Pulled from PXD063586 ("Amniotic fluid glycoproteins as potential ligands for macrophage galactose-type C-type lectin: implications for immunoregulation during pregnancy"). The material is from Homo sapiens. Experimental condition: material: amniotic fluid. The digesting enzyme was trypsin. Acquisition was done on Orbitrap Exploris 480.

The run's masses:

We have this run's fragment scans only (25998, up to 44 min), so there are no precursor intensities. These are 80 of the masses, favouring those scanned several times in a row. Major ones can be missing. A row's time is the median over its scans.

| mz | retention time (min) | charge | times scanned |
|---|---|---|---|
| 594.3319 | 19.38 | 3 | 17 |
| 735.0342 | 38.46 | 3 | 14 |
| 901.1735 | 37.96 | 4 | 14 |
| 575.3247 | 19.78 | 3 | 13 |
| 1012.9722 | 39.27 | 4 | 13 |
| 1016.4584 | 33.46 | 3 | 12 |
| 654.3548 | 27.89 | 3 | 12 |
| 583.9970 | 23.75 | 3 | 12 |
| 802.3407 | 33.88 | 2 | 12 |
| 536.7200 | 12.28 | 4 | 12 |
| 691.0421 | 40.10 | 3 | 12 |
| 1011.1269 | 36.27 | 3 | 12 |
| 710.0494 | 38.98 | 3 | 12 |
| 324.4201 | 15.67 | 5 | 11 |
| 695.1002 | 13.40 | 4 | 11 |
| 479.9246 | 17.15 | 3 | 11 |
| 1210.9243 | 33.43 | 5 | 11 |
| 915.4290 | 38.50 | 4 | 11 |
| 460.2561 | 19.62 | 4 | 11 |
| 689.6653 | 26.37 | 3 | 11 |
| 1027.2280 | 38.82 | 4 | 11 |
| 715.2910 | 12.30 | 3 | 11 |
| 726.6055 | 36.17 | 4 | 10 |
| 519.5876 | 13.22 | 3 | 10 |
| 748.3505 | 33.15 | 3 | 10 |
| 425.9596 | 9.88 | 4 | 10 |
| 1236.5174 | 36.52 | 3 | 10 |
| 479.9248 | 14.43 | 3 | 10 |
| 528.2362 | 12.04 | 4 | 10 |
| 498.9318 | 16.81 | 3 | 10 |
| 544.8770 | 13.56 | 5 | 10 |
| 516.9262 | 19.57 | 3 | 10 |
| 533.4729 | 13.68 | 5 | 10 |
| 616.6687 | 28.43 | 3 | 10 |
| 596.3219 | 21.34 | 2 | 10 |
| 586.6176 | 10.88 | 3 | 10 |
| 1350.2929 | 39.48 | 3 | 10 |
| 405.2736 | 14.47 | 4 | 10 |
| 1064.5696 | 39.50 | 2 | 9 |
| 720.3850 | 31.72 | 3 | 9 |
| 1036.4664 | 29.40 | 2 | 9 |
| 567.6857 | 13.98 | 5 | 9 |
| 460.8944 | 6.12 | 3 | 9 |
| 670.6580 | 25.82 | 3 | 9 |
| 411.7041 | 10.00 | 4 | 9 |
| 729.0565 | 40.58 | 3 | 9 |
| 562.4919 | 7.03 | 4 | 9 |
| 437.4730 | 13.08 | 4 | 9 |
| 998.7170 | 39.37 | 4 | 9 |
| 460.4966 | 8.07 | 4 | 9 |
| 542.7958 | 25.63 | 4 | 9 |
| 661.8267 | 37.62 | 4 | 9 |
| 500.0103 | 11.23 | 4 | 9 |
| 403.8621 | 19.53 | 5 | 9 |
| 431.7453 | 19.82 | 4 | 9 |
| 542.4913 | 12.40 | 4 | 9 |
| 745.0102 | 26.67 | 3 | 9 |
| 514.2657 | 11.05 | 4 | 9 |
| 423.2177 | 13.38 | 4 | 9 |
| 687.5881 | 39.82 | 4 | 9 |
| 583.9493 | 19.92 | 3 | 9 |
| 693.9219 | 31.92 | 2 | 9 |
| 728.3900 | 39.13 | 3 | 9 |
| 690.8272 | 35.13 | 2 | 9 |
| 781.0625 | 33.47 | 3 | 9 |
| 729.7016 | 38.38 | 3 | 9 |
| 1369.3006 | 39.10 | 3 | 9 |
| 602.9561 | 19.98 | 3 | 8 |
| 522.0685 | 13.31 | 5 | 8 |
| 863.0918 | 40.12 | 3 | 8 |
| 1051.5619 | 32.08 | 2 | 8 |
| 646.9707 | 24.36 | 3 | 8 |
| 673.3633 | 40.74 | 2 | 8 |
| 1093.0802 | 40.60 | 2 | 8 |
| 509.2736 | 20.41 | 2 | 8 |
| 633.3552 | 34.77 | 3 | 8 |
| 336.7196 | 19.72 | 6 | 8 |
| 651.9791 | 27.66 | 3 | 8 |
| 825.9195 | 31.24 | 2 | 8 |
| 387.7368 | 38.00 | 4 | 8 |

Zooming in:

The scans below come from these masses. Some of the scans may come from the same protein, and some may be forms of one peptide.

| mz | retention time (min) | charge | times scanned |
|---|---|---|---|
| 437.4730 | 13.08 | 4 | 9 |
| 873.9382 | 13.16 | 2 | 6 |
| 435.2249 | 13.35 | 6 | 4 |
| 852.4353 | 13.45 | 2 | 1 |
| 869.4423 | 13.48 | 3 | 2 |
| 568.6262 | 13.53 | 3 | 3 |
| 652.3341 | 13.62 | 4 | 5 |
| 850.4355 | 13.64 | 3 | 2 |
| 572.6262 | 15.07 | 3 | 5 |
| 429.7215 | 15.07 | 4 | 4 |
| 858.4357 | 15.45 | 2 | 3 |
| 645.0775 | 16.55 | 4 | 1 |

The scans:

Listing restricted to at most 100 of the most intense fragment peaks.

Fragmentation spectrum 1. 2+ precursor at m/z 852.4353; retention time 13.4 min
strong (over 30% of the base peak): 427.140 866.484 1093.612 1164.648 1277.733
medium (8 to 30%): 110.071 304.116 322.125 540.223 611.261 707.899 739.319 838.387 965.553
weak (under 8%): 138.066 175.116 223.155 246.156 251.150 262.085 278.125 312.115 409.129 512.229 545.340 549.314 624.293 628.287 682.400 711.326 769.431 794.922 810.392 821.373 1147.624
First choice: unknown

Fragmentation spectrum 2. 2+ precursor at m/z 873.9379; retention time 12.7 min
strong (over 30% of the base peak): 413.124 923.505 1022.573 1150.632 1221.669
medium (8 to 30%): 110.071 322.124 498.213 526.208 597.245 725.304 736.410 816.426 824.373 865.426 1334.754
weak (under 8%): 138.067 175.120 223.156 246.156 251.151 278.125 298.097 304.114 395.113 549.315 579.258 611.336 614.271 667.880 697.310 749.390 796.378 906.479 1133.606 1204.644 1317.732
First choice: DC[+57.0215]HLAQVPSH[+57.0215]TVVAR (medium)
Source protein: Serotransferrin (TF, P02787), if the peptide is right
Peak assignments: 923.505 (y8+) | 1221.669 (y11+) | 413.124 (b3+) | 1150.632 (y10+) | 1022.573 (y9+) | 526.208 (b4+) | 1334.754 (y12+) | 725.304 (b6+) | 597.245 (b5+) | 736.410 (y13++) | 110.071 (imm H) | 824.373 (b7+) | 816.426 (y14++) | 865.426 (p-NH3++) | 498.213 (a4+) | 1204.644 (y11-NH3+) | 667.880 (y12++) | 1133.606 (y10-NH3+) | 906.479 (y8-NH3+) | 251.151 (internal-HL) | 175.120 (y1+) | 395.113 (b3-H2O+) | 796.378 (a7+) | 611.336 (y11++) | 223.156 (internal-HL-CO) | 298.097 (internal-C[+57.0215]H) | 697.310 (a6+) | 1317.732 (y12-NH3+) | 246.156 (y2+)

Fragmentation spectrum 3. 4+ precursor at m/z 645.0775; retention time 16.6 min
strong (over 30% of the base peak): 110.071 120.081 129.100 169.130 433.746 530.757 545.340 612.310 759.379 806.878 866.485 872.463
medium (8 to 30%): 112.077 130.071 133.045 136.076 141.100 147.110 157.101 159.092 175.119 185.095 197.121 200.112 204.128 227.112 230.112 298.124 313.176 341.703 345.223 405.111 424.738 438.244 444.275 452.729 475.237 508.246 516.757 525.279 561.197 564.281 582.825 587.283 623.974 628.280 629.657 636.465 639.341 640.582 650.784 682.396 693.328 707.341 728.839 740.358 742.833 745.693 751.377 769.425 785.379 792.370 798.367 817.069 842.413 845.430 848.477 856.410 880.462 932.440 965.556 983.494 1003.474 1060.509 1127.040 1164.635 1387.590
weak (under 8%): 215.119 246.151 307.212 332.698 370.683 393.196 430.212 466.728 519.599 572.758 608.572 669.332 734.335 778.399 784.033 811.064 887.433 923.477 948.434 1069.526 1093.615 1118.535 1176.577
First choice: KPVDEYK[+27.9949]DC[+57.0215]HLAQVPSHTVVAR (fairly high)
Source protein: Serotransferrin (TF, P02787)
Peak assignments: 866.485 (y8+) | 110.071 (imm H) | 545.340 (y5+) | 806.878 (b13++) | 433.746 (y8++) | 640.582 (p-H2O++++) | 742.833 (b12++) | 817.069 (y21+++) | 1127.040 (y19++) | 856.410 (b14++) | 769.425 (y7+) | 1164.635 (y11+) | 650.784 (b10++) | 175.119 (y1+) | 136.076 (imm Y) | 341.703 (y6++) | 848.477 (y8-H2O+) | 1003.474 (b8+) | 965.556 (y9+) | 682.396 (y6+) | 1060.509 (y18-H2O++) | 424.738 (y8-H2O++) | 345.223 (y3+) | 798.367 (b13-NH3++) | 845.430 (y15++) | 582.825 (y11++) | 1093.615 (y10+) | 923.477 (y16++) | 1176.577 (y20++) | 332.698 (y6-H2O++) | 1069.526 (y18++) | 734.335 (b12-NH3++) | 246.151 (y2+) | 1118.535 (y19-NH3++) | 307.212 (b3-H2O+) | 948.434 (b16++)

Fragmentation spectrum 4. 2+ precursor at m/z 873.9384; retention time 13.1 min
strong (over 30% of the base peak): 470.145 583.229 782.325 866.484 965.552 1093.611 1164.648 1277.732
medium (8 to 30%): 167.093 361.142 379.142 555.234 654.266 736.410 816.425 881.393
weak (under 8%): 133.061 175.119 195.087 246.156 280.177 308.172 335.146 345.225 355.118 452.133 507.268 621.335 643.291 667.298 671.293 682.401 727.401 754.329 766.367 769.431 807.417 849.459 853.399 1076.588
First choice: no confident match

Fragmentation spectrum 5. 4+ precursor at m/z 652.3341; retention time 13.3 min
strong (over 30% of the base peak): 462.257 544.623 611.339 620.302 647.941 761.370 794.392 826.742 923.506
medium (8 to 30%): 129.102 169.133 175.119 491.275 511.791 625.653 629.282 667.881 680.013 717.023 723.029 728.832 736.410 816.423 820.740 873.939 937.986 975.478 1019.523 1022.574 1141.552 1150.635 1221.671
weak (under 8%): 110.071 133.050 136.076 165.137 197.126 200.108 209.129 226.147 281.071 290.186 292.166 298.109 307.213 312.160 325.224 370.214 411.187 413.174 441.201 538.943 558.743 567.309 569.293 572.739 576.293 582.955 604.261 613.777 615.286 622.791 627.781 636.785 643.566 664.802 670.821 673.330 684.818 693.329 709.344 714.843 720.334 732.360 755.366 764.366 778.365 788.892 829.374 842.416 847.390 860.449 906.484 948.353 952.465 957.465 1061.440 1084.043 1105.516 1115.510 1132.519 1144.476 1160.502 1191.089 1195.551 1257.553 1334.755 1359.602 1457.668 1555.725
Against scan 3, this peptide measures about 29.03 Da heavier. Shared peaks include that scan's y1+. Shifted by that mass, divided by the ion's charge: scan 3's y16++ to 937.986, y18++ to 1084.043, y19++ to 1141.552, y20++ to 1191.089, y21+++ to 826.742.
First choice: KPVDEYKDC[+57.0215]HLAQVPSH[+57.0215]TVVAR (medium)
Source protein: Serotransferrin (TF, P02787), if the peptide is right
Peak assignments: 826.742 (y21+++) | 923.506 (y8+) | 462.257 (y8++) | 761.370 (y19+++) | 794.392 (y20+++) | 611.339 (y11++) | 544.623 (y14+++) | 667.881 (y12++) | 680.013 (y17+++) | 1141.552 (y19++) | 873.939 (y15++) | 937.986 (y16++) | 511.791 (y9++) | 1221.671 (y11+) | 723.029 (y18+++) | 736.410 (y13++) | 816.423 (y14++) | 491.275 (y13+++) | 1022.574 (y9+) | 1019.523 (y17++) | 1150.635 (y10+) | 975.478 (b8+) | 175.119 (y1+) | 567.309 (y10-NH3++) | 636.785 (b10++) | 693.329 (b11++) | 110.071 (imm H) | 307.213 (b3-H2O+) | 441.201 (internal-PVDE) | 1191.089 (y20++) | 1084.043 (y18++) | 732.360 (b6+) | 957.465 (b8-H2O+) | 1334.755 (y12+) | 627.781 (b10-H2O++) | 325.224 (b3+) | 684.818 (b11-NH3++) | 604.261 (internal-PVDEY) | 370.214 (y6++) | 906.484 (y8-NH3+) | 136.076 (imm Y) | 209.129 (b2-NH3+) | 842.416 (b14++) | 720.334 (b12-NH3++) | 569.293 (b5+) | 860.449 (b7+) | 292.166 (internal-YK)

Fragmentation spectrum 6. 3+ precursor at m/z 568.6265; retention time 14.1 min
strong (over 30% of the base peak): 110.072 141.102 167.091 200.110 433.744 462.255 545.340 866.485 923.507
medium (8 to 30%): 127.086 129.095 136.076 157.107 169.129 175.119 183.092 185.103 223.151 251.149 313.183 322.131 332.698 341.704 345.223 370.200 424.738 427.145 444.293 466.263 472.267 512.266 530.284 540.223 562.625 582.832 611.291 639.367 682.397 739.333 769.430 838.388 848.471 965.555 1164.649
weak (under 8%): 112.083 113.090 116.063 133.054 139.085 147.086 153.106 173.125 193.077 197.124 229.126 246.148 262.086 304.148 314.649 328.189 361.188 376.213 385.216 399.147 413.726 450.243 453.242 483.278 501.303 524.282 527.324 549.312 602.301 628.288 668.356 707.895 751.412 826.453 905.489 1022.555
First choice: unknown

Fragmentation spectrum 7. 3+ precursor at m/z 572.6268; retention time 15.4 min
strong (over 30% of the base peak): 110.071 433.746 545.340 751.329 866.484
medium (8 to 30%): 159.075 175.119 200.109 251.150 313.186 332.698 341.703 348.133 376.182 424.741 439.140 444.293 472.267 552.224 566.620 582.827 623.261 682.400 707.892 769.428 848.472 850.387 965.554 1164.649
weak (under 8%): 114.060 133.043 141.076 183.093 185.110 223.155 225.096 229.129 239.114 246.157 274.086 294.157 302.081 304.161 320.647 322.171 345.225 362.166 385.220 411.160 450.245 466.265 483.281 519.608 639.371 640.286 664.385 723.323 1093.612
Against scan 3, this peptide measures about 861.42 Da lighter. The peaks in common include scan 3's y6++, y7+, y8+, y8++, y9+, y10+, y11+ and y11++.
First choice: [+26.0157]-DC[+57.0215]HLAQVPSHTVVAR (fairly high)
Source protein: Serotransferrin (TF, P02787)
Peak assignments: 866.484 (y8+) | 110.071 (imm H) | 545.340 (y5+) | 433.746 (y8++) | 623.261 (b5+) | 439.140 (b3+) | 769.428 (y7+) | 552.224 (b4+) | 850.387 (b7+) | 341.703 (y6++) | 848.472 (y8-H2O+) | 444.293 (y4+) | 682.400 (y6+) | 332.698 (y6-H2O++) | 472.267 (y13+++) | 313.186 (internal-LAQ) | 424.741 (y8-H2O++) | 566.620 (p-H2O+++) | 1164.649 (y11+) | 582.827 (y11++) | 175.119 (y1+) | 965.554 (y9+) | 251.150 (internal-HL) | 274.086 (a2+) | 302.081 (b2+) | 639.371 (y12++) | 223.155 (internal-HL-CO) | 483.281 (y9++) | 385.220 (y7++) | 345.225 (y3+) | 450.245 (internal-HLAQ) | 1093.612 (y10+) | 229.129 (y2-NH3+) | 246.157 (y2+) | 664.385 (y6-H2O+) | 239.114 (internal-HT) | 133.043 (imm C(cam)) | 225.096 (internal-SH)

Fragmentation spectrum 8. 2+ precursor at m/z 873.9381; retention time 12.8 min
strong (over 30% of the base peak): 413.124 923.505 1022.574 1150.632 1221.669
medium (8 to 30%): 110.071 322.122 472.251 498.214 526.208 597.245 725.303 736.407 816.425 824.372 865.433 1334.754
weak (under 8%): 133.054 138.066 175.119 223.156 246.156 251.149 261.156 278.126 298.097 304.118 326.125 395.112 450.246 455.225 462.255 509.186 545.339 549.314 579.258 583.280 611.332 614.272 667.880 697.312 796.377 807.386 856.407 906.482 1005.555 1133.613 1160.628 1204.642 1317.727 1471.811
Against scan 7, this peptide measures about 31.00 Da heavier. The peaks in common include scan 7's y1+, y2+ and y5+.
First choice: DC[+57.0215]HLAQVPSH[+57.0215]TVVAR (medium)
Source protein: Serotransferrin (TF, P02787), if the peptide is right
Peak assignments: 923.505 (y8+) | 1221.669 (y11+) | 413.124 (b3+) | 1150.632 (y10+) | 1022.574 (y9+) | 1334.754 (y12+) | 725.303 (b6+) | 526.208 (b4+) | 597.245 (b5+) | 110.071 (imm H) | 736.407 (y13++) | 816.425 (y14++) | 824.372 (b7+) | 865.433 (p-NH3++) | 498.214 (a4+) | 1204.642 (y11-NH3+) | 667.880 (y12++) | 251.149 (internal-HL) | 1133.613 (y10-NH3+) | 175.119 (y1+) | 906.482 (y8-NH3+) | 395.112 (b3-H2O+) | 796.377 (a7+) | 223.156 (internal-HL-CO) | 298.097 (internal-C[+57.0215]H) | 697.312 (a6+) | 1005.555 (y9-NH3+) | 450.246 (internal-HLAQ) | 462.255 (y8++) | 1317.727 (y12-NH3+) | 246.156 (y2+) | 1471.811 (y13+) | 545.339 (y5+)

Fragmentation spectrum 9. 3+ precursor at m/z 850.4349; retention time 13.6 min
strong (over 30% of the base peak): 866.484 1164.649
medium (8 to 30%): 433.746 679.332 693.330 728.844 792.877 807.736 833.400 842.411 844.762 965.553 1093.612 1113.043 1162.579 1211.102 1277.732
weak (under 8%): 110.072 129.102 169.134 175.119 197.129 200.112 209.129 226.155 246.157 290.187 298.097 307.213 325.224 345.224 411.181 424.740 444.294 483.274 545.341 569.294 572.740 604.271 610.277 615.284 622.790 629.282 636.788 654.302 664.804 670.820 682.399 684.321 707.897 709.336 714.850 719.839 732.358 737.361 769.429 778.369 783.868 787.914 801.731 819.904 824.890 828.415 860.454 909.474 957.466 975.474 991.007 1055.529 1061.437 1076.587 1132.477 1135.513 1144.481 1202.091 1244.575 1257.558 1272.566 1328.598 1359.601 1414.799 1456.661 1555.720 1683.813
Against scan 3, this peptide measures about 28.00 Da lighter. The peaks in common include that scan's y5+, y6+, y7+, y8+, y8++, y9+, y10+ and y11+. Shifted by that mass, divided by the ion's charge: that scan's b8+ to 975.474, b10++ to 636.788, b12++ to 728.844, b13++ to 792.877, b14++ to 842.411.
First choice: KPVDEYKDC[+57.0215]HLAQVPSHTVVAR (high)
Source protein: Serotransferrin (TF, P02787)
Peak assignments: 866.484 (y8+) | 1164.649 (y11+) | 792.877 (b13++) | 842.411 (b14++) | 1211.102 (y21++) | 728.844 (b12++) | 1093.612 (y10+) | 844.762 (p-NH3+++) | 693.330 (b11++) | 965.553 (y9+) | 807.736 (y21+++) | 1113.043 (y19++) | 1162.579 (y20++) | 1277.732 (y12+) | 433.746 (y8++) | 833.400 (b14-H2O++) | 783.868 (b13-H2O++) | 636.788 (b10++) | 991.007 (y17++) | 1055.529 (y18++) | 787.914 (y14++) | 684.321 (b11-H2O++) | 307.213 (b3-H2O+) | 719.839 (b12-H2O++) | 975.474 (b8+) | 769.429 (y7+) | 909.474 (y16++) | 325.224 (b3+) | 226.155 (b2+) | 545.341 (y5+) | 169.134 (internal-PV-CO) | 175.119 (y1+) | 1202.091 (y21-H2O++) | 110.072 (imm H) | 732.358 (b6+) | 569.294 (b5+) | 1683.813 (b14+) | 1272.566 (b10+) | 1076.587 (y10-NH3+) | 682.399 (y6+) | 957.466 (b8-H2O+) | 707.897 (y13++) | 298.097 (internal-C[+57.0215]H) | 197.129 (internal-PV) | 1244.575 (a10+) | 246.157 (y2+) | 1414.799 (y13+) | 1135.513 (b9+) | 411.181 (internal-C[+57.0215]HL) | 424.740 (y8-H2O++) | 345.224 (y3+) | 209.129 (b2-NH3+) | 860.454 (b7+) | 444.294 (y4+)

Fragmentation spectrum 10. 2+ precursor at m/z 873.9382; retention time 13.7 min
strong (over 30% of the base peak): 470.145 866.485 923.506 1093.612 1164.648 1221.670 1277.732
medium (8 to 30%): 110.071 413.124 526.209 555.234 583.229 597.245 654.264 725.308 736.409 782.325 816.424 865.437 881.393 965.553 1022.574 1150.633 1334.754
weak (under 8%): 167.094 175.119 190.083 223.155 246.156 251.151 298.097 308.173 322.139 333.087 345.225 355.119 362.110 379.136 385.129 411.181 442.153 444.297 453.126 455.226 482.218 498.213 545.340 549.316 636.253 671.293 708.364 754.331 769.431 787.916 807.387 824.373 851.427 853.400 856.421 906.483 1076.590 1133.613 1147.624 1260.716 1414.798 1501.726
Relative to scan 7, this peptide measures about 31.00 Da heavier. Recurring here: that scan's y3+, y4+, y5+, y7+, y8+, y9+, y10+ and y11+. Moved by the same mass: scan 7's b2+ to 333.087, b3+ to 470.145, b4+ to 583.229, b5+ to 654.264, b7+ to 881.393.
First choice: [+57.0215]-DC[+57.0215]HLAQVPSHTVVAR (low); or DC[+57.0215]H[+57.0215]LAQVPSHTVVAR (very low); or D[+57.0215]C[+57.0215]HLAQVPSHTVVAR (very low)
Too few site-determining ions to place the modification firmly.
Source protein: Serotransferrin (TF, P02787)
Peak assignments (best match): 866.485 (y8+) | 1164.648 (y11+) | 1277.732 (y12+) | 1093.612 (y10+) | 470.145 (b3+) | 110.071 (imm H) | 965.553 (y9+) | 583.229 (b4+) | 782.325 (b6+) | 654.264 (b5+) | 881.393 (b7+) | 555.234 (a4+) | 175.119 (y1+) | 787.916 (y14++) | 251.151 (internal-HL) | 545.340 (y5+) | 1076.590 (y10-NH3+) | 298.097 (internal-C[+57.0215]H) | 442.153 (a3+) | 246.156 (y2+) | 411.181 (internal-C[+57.0215]HL) | 1414.798 (y13+) | 1147.624 (y11-NH3+) | 345.225 (y3+) | 223.155 (internal-HL-CO) | 754.331 (a6+) | 444.297 (y4+) | 333.087 (b2+) | 769.431 (y7+) | 482.218 (internal-C[+57.0215]HLA) | 853.400 (a7+) | 1260.716 (y12-NH3+) | 1501.726 (b13+) | 636.253 (b5-H2O+)

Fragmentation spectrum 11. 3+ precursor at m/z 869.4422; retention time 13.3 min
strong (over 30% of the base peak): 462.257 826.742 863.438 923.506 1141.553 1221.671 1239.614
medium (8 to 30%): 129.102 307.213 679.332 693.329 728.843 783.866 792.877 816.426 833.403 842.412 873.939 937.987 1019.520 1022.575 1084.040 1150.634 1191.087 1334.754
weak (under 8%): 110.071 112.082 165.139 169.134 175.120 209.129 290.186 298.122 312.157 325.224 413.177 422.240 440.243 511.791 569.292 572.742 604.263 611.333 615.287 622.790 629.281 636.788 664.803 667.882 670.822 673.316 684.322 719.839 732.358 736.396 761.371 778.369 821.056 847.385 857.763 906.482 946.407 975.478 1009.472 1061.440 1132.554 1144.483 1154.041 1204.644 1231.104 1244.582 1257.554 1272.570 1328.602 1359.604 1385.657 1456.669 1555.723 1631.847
Compared with scan 9, the neutral mass is about 57.02 Da heavier. Shared peaks include that scan's b8+, b10+, b10++, b11++, b12++, b13++, b14++ and y1+. Moved by the same mass, divided by the ion's charge: scan 9's y8+ to 923.506, y8++ to 462.257, y9+ to 1022.575, y10+ to 1150.634, y11+ to 1221.671.
First choice: KPVDEYKDC[+57.0215]HLAQVPSH[+57.0215]TVVAR (medium)
Source protein: Serotransferrin (TF, P02787), if the peptide is right
Peak assignments: 923.506 (y8+) | 863.438 (p-H2O+++) | 826.742 (y21+++) | 1239.614 (y21++) | 1221.671 (y11+) | 1141.553 (y19++) | 462.257 (y8++) | 792.877 (b13++) | 842.412 (b14++) | 1191.087 (y20++) | 1150.634 (y10+) | 1022.575 (y9+) | 728.843 (b12++) | 816.426 (y14++) | 1019.520 (y17++) | 1084.040 (y18++) | 693.329 (b11++) | 873.939 (y15++) | 937.987 (y16++) | 833.403 (b14-H2O++) | 783.866 (b13-H2O++) | 1334.754 (y12+) | 307.213 (b3-H2O+) | 611.333 (y11++) | 175.120 (y1+) | 636.788 (b10++) | 667.882 (y12++) | 1132.554 (y19-H2O++) | 684.322 (b11-H2O++) | 511.791 (y9++) | 325.224 (b3+) | 975.478 (b8+) | 719.839 (b12-H2O++) | 1231.104 (y21-NH3++) | 312.157 (internal-PVD) | 761.371 (y19+++) | 732.358 (b6+) | 906.482 (y8-NH3+) | 569.292 (b5+) | 1631.847 (y14+) | 1272.570 (b10+) | 1244.582 (a10+) | 110.071 (imm H) | 1385.657 (b11+) | 1204.644 (y11-NH3+) | 604.263 (internal-PVDEY) | 209.129 (b2-NH3+) | 422.240 (b4-H2O+)

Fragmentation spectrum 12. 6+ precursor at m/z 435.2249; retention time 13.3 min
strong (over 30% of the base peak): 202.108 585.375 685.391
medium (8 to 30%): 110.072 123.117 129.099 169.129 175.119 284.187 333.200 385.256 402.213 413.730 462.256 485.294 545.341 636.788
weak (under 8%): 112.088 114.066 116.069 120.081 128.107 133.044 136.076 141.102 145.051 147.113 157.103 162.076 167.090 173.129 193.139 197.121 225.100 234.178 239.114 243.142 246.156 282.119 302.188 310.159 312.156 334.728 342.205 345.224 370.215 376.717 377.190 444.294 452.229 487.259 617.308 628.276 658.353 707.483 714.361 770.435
First choice: KPVDEYKDC[+57.0215]HLAQVPSH[+57.0215]TVVAR (low)
Source protein: Serotransferrin (TF, P02787), if the peptide is right
Peak assignments: 462.256 (y8++) | 110.072 (imm H) | 545.341 (y5+) | 413.730 (y7++) | 175.119 (y1+) | 636.788 (b10++) | 136.076 (imm Y) | 444.294 (y4+) | 246.156 (y2+) | 345.224 (y3+) | 628.276 (b10-NH3++) | 370.215 (y6++) | 312.156 (internal-PVD) | 133.044 (imm C(cam)) | 112.088 (imm R-NH3)

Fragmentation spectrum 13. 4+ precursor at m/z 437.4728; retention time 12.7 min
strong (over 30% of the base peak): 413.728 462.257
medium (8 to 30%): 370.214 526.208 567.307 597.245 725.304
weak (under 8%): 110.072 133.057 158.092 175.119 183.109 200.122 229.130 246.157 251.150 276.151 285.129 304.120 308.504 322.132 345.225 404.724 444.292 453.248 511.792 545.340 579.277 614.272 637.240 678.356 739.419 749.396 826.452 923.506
Against scan 7, the neutral mass is about 31.00 Da heavier. Recurring here: that scan's y1+, y2+, y3+, y4+ and y5+.
First choice: DC[+57.0215]HLAQVPSH[+57.0215]TVVAR (fairly high)
Source protein: Serotransferrin (TF, P02787)
Peak assignments: 462.257 (y8++) | 413.728 (y7++) | 597.245 (b5+) | 526.208 (b4+) | 725.304 (b6+) | 370.214 (y6++) | 567.307 (y10-NH3++) | 826.452 (y7+) | 175.119 (y1+) | 923.506 (y8+) | 511.792 (y9++) | 308.504 (y8+++) | 110.072 (imm H) | 453.248 (y8-H2O++) | 545.340 (y5+) | 345.225 (y3+) | 678.356 (internal-PSH[+57.0215]TVV) | 444.292 (y4+) | 404.724 (y7-H2O++) | 246.157 (y2+) | 739.419 (y6+) | 158.092 (y1-NH3+) | 251.150 (internal-HL) | 229.130 (y2-NH3+)

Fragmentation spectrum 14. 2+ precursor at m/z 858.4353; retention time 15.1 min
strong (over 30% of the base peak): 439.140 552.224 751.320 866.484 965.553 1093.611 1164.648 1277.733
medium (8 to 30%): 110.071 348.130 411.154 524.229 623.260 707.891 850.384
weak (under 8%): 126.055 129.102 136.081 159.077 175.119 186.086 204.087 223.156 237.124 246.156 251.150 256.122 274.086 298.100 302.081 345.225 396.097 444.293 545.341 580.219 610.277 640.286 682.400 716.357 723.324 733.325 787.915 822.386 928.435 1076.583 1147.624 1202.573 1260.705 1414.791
Same neutral mass as scan 7, at another charge and at about the same time. Shared peaks include that scan's y3+, y4+, y5+, y6+, y8+, y9+, y10+ and y11+.
First choice: [+26.0157]-DC[+57.0215]HLAQVPSHTVVAR (fairly high)
Source protein: Serotransferrin (TF, P02787)
Peak assignments: 866.484 (y8+) | 1164.648 (y11+) | 439.140 (b3+) | 1093.611 (y10+) | 1277.733 (y12+) | 751.320 (b6+) | 552.224 (b4+) | 965.553 (y9+) | 110.071 (imm H) | 623.260 (b5+) | 850.384 (b7+) | 524.229 (a4+) | 787.915 (y14++) | 1076.583 (y10-NH3+) | 302.081 (b2+) | 1147.624 (y11-NH3+) | 175.119 (y1+) | 1414.791 (y13+) | 723.324 (a6+) | 251.150 (internal-HL) | 345.225 (y3+) | 274.086 (a2+) | 246.156 (y2+) | 682.400 (y6+) | 545.341 (y5+) | 223.156 (internal-HL-CO) | 1260.705 (y12-NH3+) | 444.293 (y4+)

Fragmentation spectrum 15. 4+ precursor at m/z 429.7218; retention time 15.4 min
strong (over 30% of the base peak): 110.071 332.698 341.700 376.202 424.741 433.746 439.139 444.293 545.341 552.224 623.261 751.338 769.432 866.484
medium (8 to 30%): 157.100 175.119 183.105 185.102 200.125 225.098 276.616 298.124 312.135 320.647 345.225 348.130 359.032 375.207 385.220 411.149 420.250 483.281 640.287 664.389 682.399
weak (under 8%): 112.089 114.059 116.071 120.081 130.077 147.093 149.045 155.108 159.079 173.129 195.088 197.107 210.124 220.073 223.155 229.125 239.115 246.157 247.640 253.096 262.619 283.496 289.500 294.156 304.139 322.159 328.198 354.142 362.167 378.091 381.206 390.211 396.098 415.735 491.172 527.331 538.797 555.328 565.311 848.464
Same neutral mass as scan 7, in a different charge state and at about the same time. The peaks in common include scan 7's y5+, y6+, y6++, y7+, y7++, y8+, y8++ and y9++.
First choice: [+26.0157]-DC[+57.0215]HLAQVPSHTVVAR (fairly high)
Source protein: Serotransferrin (TF, P02787)
Peak assignments: 110.071 (imm H) | 545.341 (y5+) | 433.746 (y8++) | 439.139 (b3+) | 623.261 (b5+) | 341.700 (y6++) | 552.224 (b4+) | 866.484 (y8+) | 332.698 (y6-H2O++) | 424.741 (y8-H2O++) | 444.293 (y4+) | 769.432 (y7+) | 385.220 (y7++) | 345.225 (y3+) | 682.399 (y6+) | 175.119 (y1+) | 225.098 (internal-SH) | 411.149 (a3+) | 312.135 (b5++) | 276.616 (b4++) | 483.281 (y9++) | 664.389 (y6-H2O+) | 246.157 (y2+) | 538.797 (y10-NH3++) | 527.331 (y5-H2O+) | 239.115 (internal-HT) | 289.500 (y8+++) | 328.198 (y3-NH3+) | 220.073 (b3++)

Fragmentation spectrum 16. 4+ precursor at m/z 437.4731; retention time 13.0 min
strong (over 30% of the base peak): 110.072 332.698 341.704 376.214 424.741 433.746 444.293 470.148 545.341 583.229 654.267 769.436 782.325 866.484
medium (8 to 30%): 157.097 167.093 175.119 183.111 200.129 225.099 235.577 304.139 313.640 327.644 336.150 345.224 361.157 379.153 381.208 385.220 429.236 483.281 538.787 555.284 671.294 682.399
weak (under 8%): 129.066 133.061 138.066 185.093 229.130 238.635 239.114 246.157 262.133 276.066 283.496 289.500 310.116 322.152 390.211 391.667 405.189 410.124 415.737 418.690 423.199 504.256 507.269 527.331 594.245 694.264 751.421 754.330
The same precursor as scan 13 and at about the same time. A modification may sit on another residue here, which would move the fragments between the two sites. Recurring here: that scan's y1+, y2+, y3+, y4+ and y5+.
First choice: DC[+57.0215]H[+57.0215]LAQVPSHTVVAR (low); or [+57.0215]-DC[+57.0215]HLAQVPSHTVVAR (very low)
Too few site-determining ions to place the modification firmly.
Source protein: Serotransferrin (TF, P02787), if the peptide is right
Peak assignments (best match): 433.746 (y8++) | 545.341 (y5+) | 341.704 (y6++) | 654.267 (b5+) | 110.072 (imm H) | 769.436 (y7+) | 332.698 (y6-H2O++) | 470.148 (b3+) | 782.325 (b6+) | 583.229 (b4+) | 424.741 (y8-H2O++) | 866.484 (y8+) | 444.293 (y4+) | 376.214 (y7-H2O++) | 385.220 (y7++) | 682.399 (y6+) | 345.224 (y3+) | 175.119 (y1+) | 225.099 (internal-SH) | 235.577 (b3++) | 483.281 (y9++) | 304.139 (internal-PSH-H2O) | 157.097 (internal-PS-CO) | 751.421 (y7-H2O+) | 423.199 (internal-PSHT) | 527.331 (y5-H2O+) | 185.093 (internal-PS) | 246.157 (y2+) | 754.330 (a6+) | 289.500 (y8+++) | 239.114 (internal-HT) | 229.130 (y2-NH3+) | 507.269 (internal-H[+57.0215]LAQ) | 322.152 (internal-PSH) | 391.667 (b6++) | 276.066 (b2+)

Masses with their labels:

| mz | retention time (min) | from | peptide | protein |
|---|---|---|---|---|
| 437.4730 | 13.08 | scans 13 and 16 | DC[+57.0215]HLAQVPSH[+57.0215]TVVAR | TF |
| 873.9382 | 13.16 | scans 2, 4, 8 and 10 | DC[+57.0215]HLAQVPSH[+57.0215]TVVAR (uncertain) | TF, if the peptide is right |
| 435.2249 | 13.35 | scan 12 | KPVDEYKDC[+57.0215]HLAQVPSH[+57.0215]TVVAR (only a guess) | TF, if the peptide is right |
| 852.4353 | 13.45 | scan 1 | unassigned | - |
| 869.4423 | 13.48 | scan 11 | KPVDEYKDC[+57.0215]HLAQVPSH[+57.0215]TVVAR (uncertain) | TF, if the peptide is right |
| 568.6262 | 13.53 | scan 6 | unassigned | - |
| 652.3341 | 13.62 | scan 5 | KPVDEYKDC[+57.0215]HLAQVPSH[+57.0215]TVVAR (uncertain) | TF, if the peptide is right |
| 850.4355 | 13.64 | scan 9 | KPVDEYKDC[+57.0215]HLAQVPSHTVVAR | TF |
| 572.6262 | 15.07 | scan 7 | [+26.0157]-DC[+57.0215]HLAQVPSHTVVAR | TF |
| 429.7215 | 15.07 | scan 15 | [+26.0157]-DC[+57.0215]HLAQVPSHTVVAR | TF |
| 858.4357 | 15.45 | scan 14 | [+26.0157]-DC[+57.0215]HLAQVPSHTVVAR | TF |
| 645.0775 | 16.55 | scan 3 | KPVDEYK[+27.9949]DC[+57.0215]HLAQVPSHTVVAR | TF |

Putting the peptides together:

- Scans 3, 7, 9, 10, 13, 14 and 15: 2 peptides of Serotransferrin (TF, P02787). These scans cover residues 252-273 of its 698 residues. Scans 2, 5, 8, 11, 12 and 16 may belong here too.